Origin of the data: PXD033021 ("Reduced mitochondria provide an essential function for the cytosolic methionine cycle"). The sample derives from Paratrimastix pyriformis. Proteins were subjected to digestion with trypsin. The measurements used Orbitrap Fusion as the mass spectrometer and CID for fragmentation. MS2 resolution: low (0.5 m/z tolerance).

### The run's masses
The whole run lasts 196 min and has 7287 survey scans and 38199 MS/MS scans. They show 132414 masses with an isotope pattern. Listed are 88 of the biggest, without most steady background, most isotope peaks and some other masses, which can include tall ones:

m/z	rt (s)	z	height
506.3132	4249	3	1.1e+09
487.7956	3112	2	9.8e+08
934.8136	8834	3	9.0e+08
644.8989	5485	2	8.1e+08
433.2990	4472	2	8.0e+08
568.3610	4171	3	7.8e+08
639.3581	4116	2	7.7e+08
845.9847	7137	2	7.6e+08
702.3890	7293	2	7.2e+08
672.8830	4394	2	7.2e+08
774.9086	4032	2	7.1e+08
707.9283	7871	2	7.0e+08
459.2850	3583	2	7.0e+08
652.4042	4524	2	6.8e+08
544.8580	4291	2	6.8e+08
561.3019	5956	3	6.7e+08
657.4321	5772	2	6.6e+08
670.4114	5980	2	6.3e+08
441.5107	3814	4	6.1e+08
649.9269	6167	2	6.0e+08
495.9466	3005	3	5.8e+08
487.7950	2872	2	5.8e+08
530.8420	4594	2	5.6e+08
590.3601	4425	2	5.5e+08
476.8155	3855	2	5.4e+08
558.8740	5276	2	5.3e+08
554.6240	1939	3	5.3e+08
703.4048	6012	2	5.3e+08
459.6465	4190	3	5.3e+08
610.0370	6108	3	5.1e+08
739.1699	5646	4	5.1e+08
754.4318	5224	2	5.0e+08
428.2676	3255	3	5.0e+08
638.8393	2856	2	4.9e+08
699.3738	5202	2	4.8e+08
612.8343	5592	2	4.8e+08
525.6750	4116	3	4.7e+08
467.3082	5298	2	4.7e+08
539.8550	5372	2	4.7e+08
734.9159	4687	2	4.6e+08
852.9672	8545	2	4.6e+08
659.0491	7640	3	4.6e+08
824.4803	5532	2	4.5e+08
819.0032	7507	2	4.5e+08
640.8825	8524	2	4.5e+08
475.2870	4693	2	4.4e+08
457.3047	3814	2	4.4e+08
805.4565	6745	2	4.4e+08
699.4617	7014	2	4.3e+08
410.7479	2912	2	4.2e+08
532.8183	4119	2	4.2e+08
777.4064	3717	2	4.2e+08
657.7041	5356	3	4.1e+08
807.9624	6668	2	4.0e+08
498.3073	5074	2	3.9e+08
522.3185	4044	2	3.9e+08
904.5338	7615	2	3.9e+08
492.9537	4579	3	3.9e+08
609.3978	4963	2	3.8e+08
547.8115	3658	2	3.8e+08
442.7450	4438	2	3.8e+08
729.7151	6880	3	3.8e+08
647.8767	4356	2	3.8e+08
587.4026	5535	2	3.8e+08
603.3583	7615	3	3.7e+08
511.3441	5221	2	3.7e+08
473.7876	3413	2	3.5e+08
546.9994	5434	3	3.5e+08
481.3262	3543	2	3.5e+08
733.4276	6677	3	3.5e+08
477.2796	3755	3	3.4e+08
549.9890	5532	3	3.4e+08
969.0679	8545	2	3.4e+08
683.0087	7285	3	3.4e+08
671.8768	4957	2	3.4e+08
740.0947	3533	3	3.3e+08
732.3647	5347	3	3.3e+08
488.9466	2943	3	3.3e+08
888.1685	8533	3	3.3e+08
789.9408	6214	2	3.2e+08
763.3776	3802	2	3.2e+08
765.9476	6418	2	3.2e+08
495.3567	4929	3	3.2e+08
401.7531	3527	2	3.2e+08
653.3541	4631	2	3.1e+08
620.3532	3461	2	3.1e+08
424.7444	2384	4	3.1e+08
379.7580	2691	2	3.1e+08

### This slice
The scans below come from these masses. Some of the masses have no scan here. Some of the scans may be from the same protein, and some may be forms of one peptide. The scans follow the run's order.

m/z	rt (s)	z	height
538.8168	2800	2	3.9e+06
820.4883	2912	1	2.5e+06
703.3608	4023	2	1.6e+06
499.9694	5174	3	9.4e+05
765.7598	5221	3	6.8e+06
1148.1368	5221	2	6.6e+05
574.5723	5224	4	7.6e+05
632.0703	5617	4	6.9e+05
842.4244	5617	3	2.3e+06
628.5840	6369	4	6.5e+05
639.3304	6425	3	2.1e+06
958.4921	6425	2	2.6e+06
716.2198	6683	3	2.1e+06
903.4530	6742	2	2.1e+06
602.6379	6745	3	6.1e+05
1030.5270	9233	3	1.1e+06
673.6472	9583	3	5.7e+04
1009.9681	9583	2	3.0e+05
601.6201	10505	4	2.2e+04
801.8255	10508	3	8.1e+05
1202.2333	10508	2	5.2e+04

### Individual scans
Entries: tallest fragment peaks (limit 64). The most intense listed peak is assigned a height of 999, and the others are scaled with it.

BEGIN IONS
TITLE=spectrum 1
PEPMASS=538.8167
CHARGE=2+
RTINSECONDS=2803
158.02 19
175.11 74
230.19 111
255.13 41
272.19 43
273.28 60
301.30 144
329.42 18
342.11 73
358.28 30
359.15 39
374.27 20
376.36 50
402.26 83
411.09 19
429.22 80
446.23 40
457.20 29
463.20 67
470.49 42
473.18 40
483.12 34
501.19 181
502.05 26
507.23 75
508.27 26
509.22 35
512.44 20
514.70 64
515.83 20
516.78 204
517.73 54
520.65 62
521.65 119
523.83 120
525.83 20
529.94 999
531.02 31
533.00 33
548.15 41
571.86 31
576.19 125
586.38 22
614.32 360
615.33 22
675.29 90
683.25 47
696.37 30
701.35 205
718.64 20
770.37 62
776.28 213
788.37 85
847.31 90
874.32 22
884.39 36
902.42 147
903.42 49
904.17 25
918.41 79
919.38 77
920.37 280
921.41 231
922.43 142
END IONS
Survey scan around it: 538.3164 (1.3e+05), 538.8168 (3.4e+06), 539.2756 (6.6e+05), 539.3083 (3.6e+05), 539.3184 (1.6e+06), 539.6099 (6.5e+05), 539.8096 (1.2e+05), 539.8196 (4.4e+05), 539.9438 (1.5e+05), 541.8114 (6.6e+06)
Peak assignments:
| m/z | ion |
|---|---|
| 175.11 | y1 |
| 463.20 | y4 |
| 576.19 | y5 |
| 675.29 | y6 |
| 776.28 | y7 |
| 301.30 | b1 |
| 402.26 | b2 |
| 501.19 | b3 |
| 614.32 | b4 |
| 701.35 | b5 |
| 788.37 | b6 |
| 902.42 | b7 |
| 158.02 | y1-NH3 |
| 359.15 | y3-NH3 |
| 770.37 | b6-H2O |
| 884.39 | b7-H2O |
| 273.28 | a1 |
| 374.27 | a2 |
| 473.18 | a3 |
| 586.38 | a4 |
| 529.94 | precursor-H2O 2+ |
| 502.05 | b3 13C |
| 615.33 | b4 13C |
| 903.42 | b7 13C |
Likeliest peptide: [+229.1629]-ATVLSSNR 99%
From: Protein kinase domain-containing protein (PAPYR_9454, A0ABQ8U8A8)

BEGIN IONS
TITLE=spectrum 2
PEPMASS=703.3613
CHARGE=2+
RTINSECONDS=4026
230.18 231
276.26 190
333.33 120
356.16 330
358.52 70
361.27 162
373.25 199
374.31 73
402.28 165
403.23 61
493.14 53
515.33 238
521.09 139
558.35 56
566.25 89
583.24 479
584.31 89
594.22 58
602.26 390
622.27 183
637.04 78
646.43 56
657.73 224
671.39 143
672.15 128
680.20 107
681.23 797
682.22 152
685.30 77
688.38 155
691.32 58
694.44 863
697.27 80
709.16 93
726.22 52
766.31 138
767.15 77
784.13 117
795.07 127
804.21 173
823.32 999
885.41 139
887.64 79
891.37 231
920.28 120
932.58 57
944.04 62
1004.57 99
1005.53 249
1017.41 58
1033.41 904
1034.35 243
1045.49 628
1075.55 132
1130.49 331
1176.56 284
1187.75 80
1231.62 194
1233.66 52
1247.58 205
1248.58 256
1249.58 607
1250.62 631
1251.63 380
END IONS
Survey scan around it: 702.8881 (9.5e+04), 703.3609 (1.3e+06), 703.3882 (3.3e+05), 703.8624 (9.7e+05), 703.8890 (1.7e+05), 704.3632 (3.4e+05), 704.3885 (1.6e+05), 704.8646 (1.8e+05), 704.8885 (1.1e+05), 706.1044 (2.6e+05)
Peak assignments:
| m/z | ion |
|---|---|
| 276.26 | y2 |
| 373.25 | y3 |
| 583.24 | y5 |
| 697.27 | y6 |
| 885.41 | y8 |
| 1045.49 | y9 |
| 361.27 | b1 |
| 521.09 | b2 |
| 622.27 | b3 |
| 709.16 | b4 |
| 823.32 | b5 |
| 920.28 | b6 |
| 1033.41 | b7 |
| 1130.49 | b8 |
| 1231.62 | b9 |
| 356.16 | y3-NH3 |
| 691.32 | b4-H2O |
| 333.33 | a1 |
| 493.14 | a2 |
| 594.22 | a3 |
| 1005.53 | a7 |
| 694.44 | precursor-H2O 2+ |
| 374.31 | y3 13C |
| 584.31 | y5 13C |
| 1034.35 | b7 13C |
Likeliest peptide: [+229.1629]-MC[+57.0215]TSNPLPTR 99%
From: Protein kinase domain-containing protein (PAPYR_9454, A0ABQ8U8A8)

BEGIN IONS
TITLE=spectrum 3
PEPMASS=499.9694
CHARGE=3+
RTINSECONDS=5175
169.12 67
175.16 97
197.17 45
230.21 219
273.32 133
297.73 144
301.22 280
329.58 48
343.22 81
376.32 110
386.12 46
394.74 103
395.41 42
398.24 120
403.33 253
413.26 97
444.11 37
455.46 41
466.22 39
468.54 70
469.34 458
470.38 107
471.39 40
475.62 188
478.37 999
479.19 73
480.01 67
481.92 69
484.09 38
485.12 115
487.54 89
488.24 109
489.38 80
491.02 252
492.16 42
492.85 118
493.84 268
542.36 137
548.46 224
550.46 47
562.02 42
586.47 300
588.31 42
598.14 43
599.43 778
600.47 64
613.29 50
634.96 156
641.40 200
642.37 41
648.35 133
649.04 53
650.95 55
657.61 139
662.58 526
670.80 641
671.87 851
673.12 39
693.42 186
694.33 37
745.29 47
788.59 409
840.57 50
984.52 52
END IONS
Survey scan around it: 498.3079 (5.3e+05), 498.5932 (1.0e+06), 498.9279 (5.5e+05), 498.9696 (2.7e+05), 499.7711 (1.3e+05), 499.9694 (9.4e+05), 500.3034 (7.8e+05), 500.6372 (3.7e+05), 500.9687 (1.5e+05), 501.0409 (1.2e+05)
Peak assignments:
| m/z | ion |
|---|---|
| 175.16 | y1 |
| 599.43 | y10 2+ |
| 301.22 | b1 |
| 398.24 | b2 |
| 693.42 | b5 |
| 840.57 | b6 |
| 548.46 | b8 2+ |
| 662.58 | b10 2+ |
| 386.12 | y3-NH3 |
| 273.32 | a1 |
| 469.34 | a3 |
| 403.33 | y3 or y6 2+ |
| 542.36 | y4-NH3 or y9-NH3 2+ |
| 694.33 | b5 13C |
Likeliest peptide: [+229.1629]-APVPVFVRPMR 99%
From: Protein kinase domain-containing protein (PAPYR_9454, A0ABQ8U8A8)

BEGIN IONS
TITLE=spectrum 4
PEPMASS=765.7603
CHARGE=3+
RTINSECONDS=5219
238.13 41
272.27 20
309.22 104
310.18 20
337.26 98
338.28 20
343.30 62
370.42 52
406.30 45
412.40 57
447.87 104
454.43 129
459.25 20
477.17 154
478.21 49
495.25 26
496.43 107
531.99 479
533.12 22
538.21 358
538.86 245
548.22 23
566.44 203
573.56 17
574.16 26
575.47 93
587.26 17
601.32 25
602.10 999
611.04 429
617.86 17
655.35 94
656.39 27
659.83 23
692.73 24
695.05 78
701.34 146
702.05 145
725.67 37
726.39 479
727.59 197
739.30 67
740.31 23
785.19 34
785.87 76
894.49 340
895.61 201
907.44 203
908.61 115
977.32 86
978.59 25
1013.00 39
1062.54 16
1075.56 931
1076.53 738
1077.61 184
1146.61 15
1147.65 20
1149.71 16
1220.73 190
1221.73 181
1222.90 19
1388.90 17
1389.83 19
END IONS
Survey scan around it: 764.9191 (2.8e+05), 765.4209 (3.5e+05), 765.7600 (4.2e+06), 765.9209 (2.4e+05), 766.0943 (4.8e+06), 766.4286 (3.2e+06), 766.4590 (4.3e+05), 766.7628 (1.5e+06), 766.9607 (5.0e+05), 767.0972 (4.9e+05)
Peak assignments:
| m/z | ion |
|---|---|
| 343.30 | y3 |
| 739.30 | y7 |
| 370.42 | y7 2+ |
| 907.44 | y9 |
| 454.43 | y9 2+ |
| 978.59 | y10 |
| 1075.56 | y11 |
| 538.21 | y11 2+ |
| 1146.61 | y12 |
| 701.34 | y15 2+ |
| 785.87 | y17 2+ |
| 459.25 | b3 |
| 655.35 | b5 |
| 726.39 | b6 |
| 894.49 | b8 |
| 447.87 | b8 2+ |
| 496.43 | b9 2+ |
| 1062.54 | b10 |
| 531.99 | b10 2+ |
| 1149.71 | b11 |
| 575.47 | b11 2+ |
| 1220.73 | b12 |
| 611.04 | b12 2+ |
| 659.83 | b13 2+ |
| 695.05 | b14 2+ |
| 977.32 | b20 2+ |
| 1013.00 | b21 2+ |
| 495.25 | y5-H2O |
| 566.44 | b11-H2O 2+ |
| 602.10 | b12-H2O 2+ |
| 656.39 | b5 13C |
| 727.59 | b6 13C |
| 740.31 | y7 13C |
| 895.61 | b8 13C |
| 908.61 | y9 13C |
| 1076.53 | y11 13C |
| 1221.73 | b12 13C |
Likeliest peptide: [+229.1629]-AASPVAPAPASAPAPAPEAVAPR 99%
From: Transmembrane protein (PAPYR_2626, A0ABQ8US48)

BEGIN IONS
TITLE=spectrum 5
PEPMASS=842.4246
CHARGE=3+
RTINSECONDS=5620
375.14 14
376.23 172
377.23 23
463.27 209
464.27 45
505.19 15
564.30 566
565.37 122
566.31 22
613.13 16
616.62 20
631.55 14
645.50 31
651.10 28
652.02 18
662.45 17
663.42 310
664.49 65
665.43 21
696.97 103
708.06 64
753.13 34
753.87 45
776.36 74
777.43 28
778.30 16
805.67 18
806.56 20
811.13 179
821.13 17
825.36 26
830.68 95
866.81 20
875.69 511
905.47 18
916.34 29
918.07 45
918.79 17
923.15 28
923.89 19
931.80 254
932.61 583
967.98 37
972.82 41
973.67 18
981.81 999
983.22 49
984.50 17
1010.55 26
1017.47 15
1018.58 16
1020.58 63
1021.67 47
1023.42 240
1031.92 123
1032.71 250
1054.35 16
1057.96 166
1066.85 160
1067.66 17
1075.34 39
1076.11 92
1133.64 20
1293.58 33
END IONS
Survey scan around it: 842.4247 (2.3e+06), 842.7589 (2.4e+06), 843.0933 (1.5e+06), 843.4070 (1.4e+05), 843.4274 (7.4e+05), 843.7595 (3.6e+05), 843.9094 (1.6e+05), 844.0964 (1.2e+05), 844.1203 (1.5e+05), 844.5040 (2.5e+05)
Peak assignments:
| m/z | ion |
|---|---|
| 376.23 | y1 |
| 463.27 | y2 |
| 564.30 | y3 |
| 663.42 | y4 |
| 776.36 | y5 |
| 1020.58 | y7 |
| 1133.64 | y8 |
| 1293.58 | y9 |
| 916.34 | b5 |
| 1017.47 | b6 |
| 696.97 | b9 2+ |
| 811.13 | b11 2+ |
| 875.69 | b12 2+ |
| 931.80 | b13 2+ |
| 981.81 | b14 2+ |
| 1031.92 | b15 2+ |
| 1023.42 | b15-NH3 2+ or b15-H2O 2+ |
| 1066.85 | b16-H2O 2+ or b16-NH3 2+ |
| 464.27 | y2 13C |
| 565.37 | y3 13C |
| 664.49 | y4 13C |
| 777.43 | y5 13C |
| 1021.67 | y7 13C |
Likeliest peptide: [+229.1629]-HEQEYTTNC[+57.0215]IDELVTSK[+229.1629] 99%
From: Protein kinase domain-containing protein (PAPYR_9454, A0ABQ8U8A8)

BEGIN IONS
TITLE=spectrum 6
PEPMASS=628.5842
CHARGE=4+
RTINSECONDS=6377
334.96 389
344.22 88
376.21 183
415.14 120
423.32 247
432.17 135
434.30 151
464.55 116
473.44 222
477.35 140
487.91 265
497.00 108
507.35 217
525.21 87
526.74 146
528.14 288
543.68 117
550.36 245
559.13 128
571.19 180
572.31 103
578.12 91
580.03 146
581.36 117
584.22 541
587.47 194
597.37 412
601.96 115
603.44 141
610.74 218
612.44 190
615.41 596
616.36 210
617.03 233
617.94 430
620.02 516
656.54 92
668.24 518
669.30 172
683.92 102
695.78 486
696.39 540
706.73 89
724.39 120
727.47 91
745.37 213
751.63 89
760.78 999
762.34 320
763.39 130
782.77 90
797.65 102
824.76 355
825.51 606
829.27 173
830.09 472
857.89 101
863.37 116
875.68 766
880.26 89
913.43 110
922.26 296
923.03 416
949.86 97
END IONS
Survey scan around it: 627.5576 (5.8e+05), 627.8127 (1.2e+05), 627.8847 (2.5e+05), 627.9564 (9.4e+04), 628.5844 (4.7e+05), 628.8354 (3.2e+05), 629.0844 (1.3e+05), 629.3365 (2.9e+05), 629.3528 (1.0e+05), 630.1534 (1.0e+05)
Peak assignments:
| m/z | ion |
|---|---|
| 434.30 | y3 |
| 571.19 | y4 |
| 668.24 | y5 |
| 695.78 | y11 2+ |
| 760.78 | y12 2+ |
| 824.76 | y13 2+ |
| 875.68 | y14 2+ |
| 584.22 | y14 3+ |
| 415.14 | b3 |
| 528.14 | b4 |
| 615.41 | b5 |
| 762.34 | b6 |
| 863.37 | b7 |
| 724.39 | b12 2+ |
| 616.36 | b5 13C |
| 669.30 | y5 13C |
| 763.39 | b6 13C |
Likeliest peptide: [+229.1629]-AGGLSFTEEGLRPLWPHQMR 99%
From: Protein kinase domain-containing protein (PAPYR_9454, A0ABQ8U8A8)

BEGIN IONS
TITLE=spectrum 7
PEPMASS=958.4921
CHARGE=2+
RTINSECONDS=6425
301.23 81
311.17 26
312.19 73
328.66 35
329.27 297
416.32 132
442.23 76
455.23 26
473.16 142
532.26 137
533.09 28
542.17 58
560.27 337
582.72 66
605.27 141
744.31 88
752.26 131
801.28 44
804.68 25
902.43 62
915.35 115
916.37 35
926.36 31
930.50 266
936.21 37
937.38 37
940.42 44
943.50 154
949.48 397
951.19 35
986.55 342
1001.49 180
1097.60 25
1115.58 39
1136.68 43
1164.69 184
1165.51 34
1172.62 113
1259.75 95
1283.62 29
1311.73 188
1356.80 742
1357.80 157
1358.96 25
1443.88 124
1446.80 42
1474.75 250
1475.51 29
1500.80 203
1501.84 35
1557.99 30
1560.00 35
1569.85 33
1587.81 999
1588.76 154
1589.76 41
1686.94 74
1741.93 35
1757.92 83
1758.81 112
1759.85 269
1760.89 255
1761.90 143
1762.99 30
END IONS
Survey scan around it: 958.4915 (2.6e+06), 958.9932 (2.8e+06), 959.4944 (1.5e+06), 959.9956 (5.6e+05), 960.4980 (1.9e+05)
Peak assignments:
| m/z | ion |
|---|---|
| 442.23 | y4 |
| 605.27 | y5 |
| 752.26 | y6 |
| 915.35 | y7 |
| 986.55 | y8 |
| 1115.58 | y9 |
| 1172.62 | y10 |
| 1259.75 | y11 |
| 1356.80 | y12 |
| 1443.88 | y13 |
| 1500.80 | y14 |
| 1587.81 | y15 |
| 416.32 | b2 |
| 473.16 | b3 |
| 560.27 | b4 |
| 744.31 | b6 |
| 801.28 | b7 |
| 930.50 | b8 |
| 1001.49 | b9 |
| 1164.69 | b10 |
| 1311.73 | b11 |
| 1474.75 | b12 |
| 1741.93 | b15 |
| 311.17 | y3-H2O |
| 312.19 | y3-NH3 |
| 1097.60 | y9-H2O |
| 455.23 | b3-H2O |
| 542.17 | b4-H2O |
| 301.23 | a1 |
| 532.26 | a4 |
| 902.43 | a8 |
| 1136.68 | a10 |
| 1283.62 | a11 |
| 1446.80 | a12 |
| 329.27 | y3 or b1 |
| 949.48 | precursor-H2O 2+ |
| 916.37 | y7 13C |
| 1165.51 | b10 13C |
| 1357.80 | y12 13C |
| 1501.84 | y14 13C |
| 1588.76 | y15 13C |
Likeliest peptide: [+229.1629]-VSGSPSGEAYFYLPGR 99%
From: Protein kinase domain-containing protein (PAPYR_9454, A0ABQ8U8A8)

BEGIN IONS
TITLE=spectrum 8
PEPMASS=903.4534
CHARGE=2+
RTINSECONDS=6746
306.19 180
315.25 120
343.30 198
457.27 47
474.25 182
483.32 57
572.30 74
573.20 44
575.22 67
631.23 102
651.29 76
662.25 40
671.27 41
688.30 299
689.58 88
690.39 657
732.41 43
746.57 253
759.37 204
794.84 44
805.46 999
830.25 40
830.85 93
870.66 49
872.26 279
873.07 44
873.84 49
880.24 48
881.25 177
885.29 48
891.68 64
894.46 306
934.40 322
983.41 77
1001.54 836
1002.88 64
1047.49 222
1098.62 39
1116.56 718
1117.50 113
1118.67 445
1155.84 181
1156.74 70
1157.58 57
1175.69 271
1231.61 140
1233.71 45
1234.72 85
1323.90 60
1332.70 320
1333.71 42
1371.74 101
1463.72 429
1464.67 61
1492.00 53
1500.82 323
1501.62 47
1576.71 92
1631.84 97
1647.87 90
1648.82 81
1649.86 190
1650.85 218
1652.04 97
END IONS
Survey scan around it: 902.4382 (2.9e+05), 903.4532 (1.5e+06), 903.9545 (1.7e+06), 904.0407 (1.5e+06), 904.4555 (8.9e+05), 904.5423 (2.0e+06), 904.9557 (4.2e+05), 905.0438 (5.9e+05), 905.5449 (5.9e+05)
Peak assignments:
| m/z | ion |
|---|---|
| 306.19 | y2 |
| 631.23 | y5 |
| 688.30 | y6 |
| 759.37 | y7 |
| 1001.54 | y9 |
| 1116.56 | y10 |
| 1231.61 | y11 |
| 1332.70 | y12 |
| 1463.72 | y13 |
| 732.41 | y13 2+ |
| 343.30 | b1 |
| 474.25 | b2 |
| 690.39 | b4 |
| 805.46 | b5 |
| 934.40 | b6 |
| 1047.49 | b7 |
| 1118.67 | b8 |
| 1175.69 | b9 |
| 1371.74 | b11 |
| 1500.82 | b12 |
| 1631.84 | b13 |
| 671.27 | y6-NH3 |
| 983.41 | y9-H2O |
| 1098.62 | y10-H2O |
| 457.27 | b2-NH3 |
| 315.25 | a1 |
| 894.46 | precursor-H2O 2+ |
| 1117.50 | y10 13C |
| 1333.71 | y12 13C |
| 1464.67 | y13 13C |
| 1501.62 | b12 13C |
Likeliest peptide: [+229.1629]-LMTDDELAGPVEMR 99%
From: Protein kinase domain-containing protein (PAPYR_9454, A0ABQ8U8A8)

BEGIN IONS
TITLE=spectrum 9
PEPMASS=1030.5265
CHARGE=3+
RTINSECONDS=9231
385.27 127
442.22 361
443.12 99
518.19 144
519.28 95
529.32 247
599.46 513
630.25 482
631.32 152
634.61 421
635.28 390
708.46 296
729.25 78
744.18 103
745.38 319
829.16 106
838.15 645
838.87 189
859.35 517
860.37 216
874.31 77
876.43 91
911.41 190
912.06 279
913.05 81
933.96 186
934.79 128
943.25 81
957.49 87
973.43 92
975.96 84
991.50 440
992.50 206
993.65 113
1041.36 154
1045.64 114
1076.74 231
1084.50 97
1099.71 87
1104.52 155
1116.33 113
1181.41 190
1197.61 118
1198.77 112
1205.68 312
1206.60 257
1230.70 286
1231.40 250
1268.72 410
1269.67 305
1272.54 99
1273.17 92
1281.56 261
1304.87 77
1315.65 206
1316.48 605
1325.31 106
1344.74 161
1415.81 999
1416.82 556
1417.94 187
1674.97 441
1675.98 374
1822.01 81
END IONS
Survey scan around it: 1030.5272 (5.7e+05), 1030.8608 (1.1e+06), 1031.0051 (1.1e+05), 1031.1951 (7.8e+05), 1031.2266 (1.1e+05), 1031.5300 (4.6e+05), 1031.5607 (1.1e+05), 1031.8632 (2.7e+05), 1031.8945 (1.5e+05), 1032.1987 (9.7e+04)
Peak assignments:
| m/z | ion |
|---|---|
| 385.27 | y3 |
| 442.22 | y4 |
| 529.32 | y5 |
| 630.25 | y6 |
| 729.25 | y7 |
| 876.43 | y8 |
| 991.50 | y9 |
| 1104.52 | y10 |
| 1205.68 | y11 |
| 1304.87 | y12 |
| 1674.97 | y16 |
| 838.15 | y16 2+ |
| 1822.01 | y17 |
| 911.41 | y17 2+ |
| 1116.33 | y21 2+ |
| 518.19 | b3 |
| 859.35 | b6 |
| 1084.50 | b8 |
| 1197.61 | b9 |
| 599.46 | b9 2+ |
| 1268.72 | b10 |
| 1415.81 | b11 |
| 708.46 | b11 2+ |
| 943.25 | b16 2+ |
| 1181.41 | b20 2+ |
| 1230.70 | b21 2+ |
| 1281.56 | b22 2+ |
| 973.43 | y9-H2O |
| 829.16 | y16-H2O 2+ |
| 933.96 | b16-H2O 2+ |
| 1315.65 | b23-H2O 2+ |
| 443.12 | y4 13C |
| 631.32 | y6 13C |
| 860.37 | b6 13C |
| 992.50 | y9 13C |
| 1198.77 | b9 13C |
| 1206.60 | y11 13C |
| 1269.67 | b10 13C |
| 1416.82 | b11 13C |
| 1675.98 | y16 13C |
Likeliest peptide: [+229.1629]-SSNPEDPQLAFPGDTVTLDFVTSGPLR 99%
From: Protein kinase domain-containing protein (PAPYR_9454, A0ABQ8U8A8)

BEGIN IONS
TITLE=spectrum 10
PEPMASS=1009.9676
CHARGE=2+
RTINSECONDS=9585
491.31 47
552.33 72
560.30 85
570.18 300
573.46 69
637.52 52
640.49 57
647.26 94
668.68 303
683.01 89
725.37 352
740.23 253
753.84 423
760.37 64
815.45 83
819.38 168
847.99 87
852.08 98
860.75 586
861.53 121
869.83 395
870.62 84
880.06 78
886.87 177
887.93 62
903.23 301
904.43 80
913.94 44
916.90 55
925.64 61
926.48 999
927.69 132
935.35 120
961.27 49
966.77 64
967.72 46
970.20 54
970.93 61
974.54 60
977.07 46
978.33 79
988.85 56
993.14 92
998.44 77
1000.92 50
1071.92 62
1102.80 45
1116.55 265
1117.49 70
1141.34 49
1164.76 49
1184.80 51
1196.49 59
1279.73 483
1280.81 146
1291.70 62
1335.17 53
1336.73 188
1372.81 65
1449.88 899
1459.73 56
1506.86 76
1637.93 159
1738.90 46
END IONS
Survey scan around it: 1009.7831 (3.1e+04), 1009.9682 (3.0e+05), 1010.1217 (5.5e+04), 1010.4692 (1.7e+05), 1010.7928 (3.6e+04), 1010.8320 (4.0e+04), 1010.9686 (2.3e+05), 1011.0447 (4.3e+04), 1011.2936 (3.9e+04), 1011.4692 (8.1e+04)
Peak assignments:
| m/z | ion |
|---|---|
| 570.18 | y5 |
| 683.01 | y6 |
| 740.23 | y7 |
| 903.23 | y8 |
| 1459.73 | y14 |
| 560.30 | b3 |
| 647.26 | b4 |
| 815.45 | b6 |
| 1116.55 | b9 |
| 1279.73 | b10 |
| 1336.73 | b11 |
| 1449.88 | b12 |
| 1506.86 | b13 |
| 1637.93 | b14 |
| 1738.90 | b15 |
| 552.33 | y5-H2O |
| 1000.92 | precursor-H2O 2+ |
| 904.43 | y8 13C |
| 1280.81 | b10 13C |
Likeliest peptide: [+229.1629]-LGC[+57.0215]SPASDVYGLGMTMM 99%
From: Protein kinase domain-containing protein (PAPYR_9454, A0ABQ8U8A8)

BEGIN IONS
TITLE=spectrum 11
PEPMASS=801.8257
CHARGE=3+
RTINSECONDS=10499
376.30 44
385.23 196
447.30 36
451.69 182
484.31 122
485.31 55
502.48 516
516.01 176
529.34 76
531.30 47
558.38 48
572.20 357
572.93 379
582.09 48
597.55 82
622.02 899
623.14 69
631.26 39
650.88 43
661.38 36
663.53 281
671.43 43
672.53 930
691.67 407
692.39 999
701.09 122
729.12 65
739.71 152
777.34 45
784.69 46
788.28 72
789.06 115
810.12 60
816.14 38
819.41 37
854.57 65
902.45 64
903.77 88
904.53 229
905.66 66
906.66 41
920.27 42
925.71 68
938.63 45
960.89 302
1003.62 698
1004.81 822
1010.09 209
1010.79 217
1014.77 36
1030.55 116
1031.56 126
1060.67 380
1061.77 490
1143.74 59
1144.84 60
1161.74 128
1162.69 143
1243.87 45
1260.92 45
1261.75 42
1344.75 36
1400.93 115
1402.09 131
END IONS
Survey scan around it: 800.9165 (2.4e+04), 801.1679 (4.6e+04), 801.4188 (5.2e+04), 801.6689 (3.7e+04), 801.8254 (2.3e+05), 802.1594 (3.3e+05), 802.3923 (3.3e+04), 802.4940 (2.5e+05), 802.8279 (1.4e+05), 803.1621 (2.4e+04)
Peak assignments:
| m/z | ion |
|---|---|
| 385.23 | y3 |
| 484.31 | y4 |
| 597.55 | y5 |
| 1003.62 | y9 |
| 502.48 | y9 2+ |
| 1060.67 | y10 |
| 531.30 | y10 2+ |
| 1161.74 | y11 |
| 1260.92 | y12 |
| 529.34 | b3 |
| 902.45 | b6 |
| 451.69 | b6 2+ |
| 1030.55 | b7 |
| 516.01 | b7 2+ |
| 672.53 | b10 2+ |
| 1400.93 | b11 |
| 701.09 | b11 2+ |
| 854.57 | b14 2+ |
| 960.89 | b16 2+ |
| 1010.09 | b17 2+ |
| 663.53 | b10-H2O 2+ |
| 789.06 | b13-H2O 2+ |
| 622.02 | b9 2+ or y12-H2O 2+ |
| 1261.75 | y12 13C |
Likeliest peptide: [+229.1629]-GELPLYQIVTGPPLVIVPLR 99%
From: Protein kinase domain-containing protein (PAPYR_9454, A0ABQ8U8A8)

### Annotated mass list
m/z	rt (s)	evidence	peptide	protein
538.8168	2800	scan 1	[+229.1629]-ATVLSSNR	Protein kinase domain-containing protein (A0ABQ8U8A8)
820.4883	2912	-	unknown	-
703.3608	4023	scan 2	[+229.1629]-MC[+57.0215]TSNPLPTR	Protein kinase domain-containing protein (A0ABQ8U8A8)
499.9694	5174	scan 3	[+229.1629]-APVPVFVRPMR	Protein kinase domain-containing protein (A0ABQ8U8A8)
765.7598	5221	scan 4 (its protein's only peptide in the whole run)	[+229.1629]-AASPVAPAPASAPAPAPEAVAPR	Transmembrane protein (A0ABQ8US48) (rests on one peptide)
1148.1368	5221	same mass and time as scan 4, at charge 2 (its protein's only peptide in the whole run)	[+229.1629]-AASPVAPAPASAPAPAPEAVAPR	Transmembrane protein (A0ABQ8US48) (rests on one peptide)
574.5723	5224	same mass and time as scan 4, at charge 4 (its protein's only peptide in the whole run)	[+229.1629]-AASPVAPAPASAPAPAPEAVAPR	Transmembrane protein (A0ABQ8US48) (rests on one peptide)
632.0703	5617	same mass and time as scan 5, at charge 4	[+229.1629]-HEQEYTTNC[+57.0215]IDELVTSK[+229.1629]	Protein kinase domain-containing protein (A0ABQ8U8A8)
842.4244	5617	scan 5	[+229.1629]-HEQEYTTNC[+57.0215]IDELVTSK[+229.1629]	Protein kinase domain-containing protein (A0ABQ8U8A8)
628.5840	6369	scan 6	[+229.1629]-AGGLSFTEEGLRPLWPHQMR	Protein kinase domain-containing protein (A0ABQ8U8A8)
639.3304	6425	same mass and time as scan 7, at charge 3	[+229.1629]-VSGSPSGEAYFYLPGR	Protein kinase domain-containing protein (A0ABQ8U8A8)
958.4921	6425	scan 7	[+229.1629]-VSGSPSGEAYFYLPGR	Protein kinase domain-containing protein (A0ABQ8U8A8)
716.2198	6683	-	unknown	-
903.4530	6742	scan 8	[+229.1629]-LMTDDELAGPVEMR	Protein kinase domain-containing protein (A0ABQ8U8A8)
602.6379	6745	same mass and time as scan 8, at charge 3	[+229.1629]-LMTDDELAGPVEMR	Protein kinase domain-containing protein (A0ABQ8U8A8)
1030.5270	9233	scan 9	[+229.1629]-SSNPEDPQLAFPGDTVTLDFVTSGPLR	Protein kinase domain-containing protein (A0ABQ8U8A8)
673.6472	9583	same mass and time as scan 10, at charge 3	[+229.1629]-LGC[+57.0215]SPASDVYGLGMTMM	Protein kinase domain-containing protein (A0ABQ8U8A8)
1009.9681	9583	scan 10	[+229.1629]-LGC[+57.0215]SPASDVYGLGMTMM	Protein kinase domain-containing protein (A0ABQ8U8A8)
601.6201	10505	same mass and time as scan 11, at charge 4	[+229.1629]-GELPLYQIVTGPPLVIVPLR	Protein kinase domain-containing protein (A0ABQ8U8A8)
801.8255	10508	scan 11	[+229.1629]-GELPLYQIVTGPPLVIVPLR	Protein kinase domain-containing protein (A0ABQ8U8A8)
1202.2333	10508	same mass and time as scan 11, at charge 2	[+229.1629]-GELPLYQIVTGPPLVIVPLR	Protein kinase domain-containing protein (A0ABQ8U8A8)

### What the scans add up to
- Scans 1, 2, 3, 5, 6, 7, 8, 9, 10 and 11: 10 peptides of Protein kinase domain-containing protein (PAPYR_9454, A0ABQ8U8A8). These scans cover residues 53-69, 91-110, 889-898, 987-997, 1167-1180, 1250-1257, 1366-1392, 1495-1510, 1685-1701 and 1715-1734 of its 1752 residues.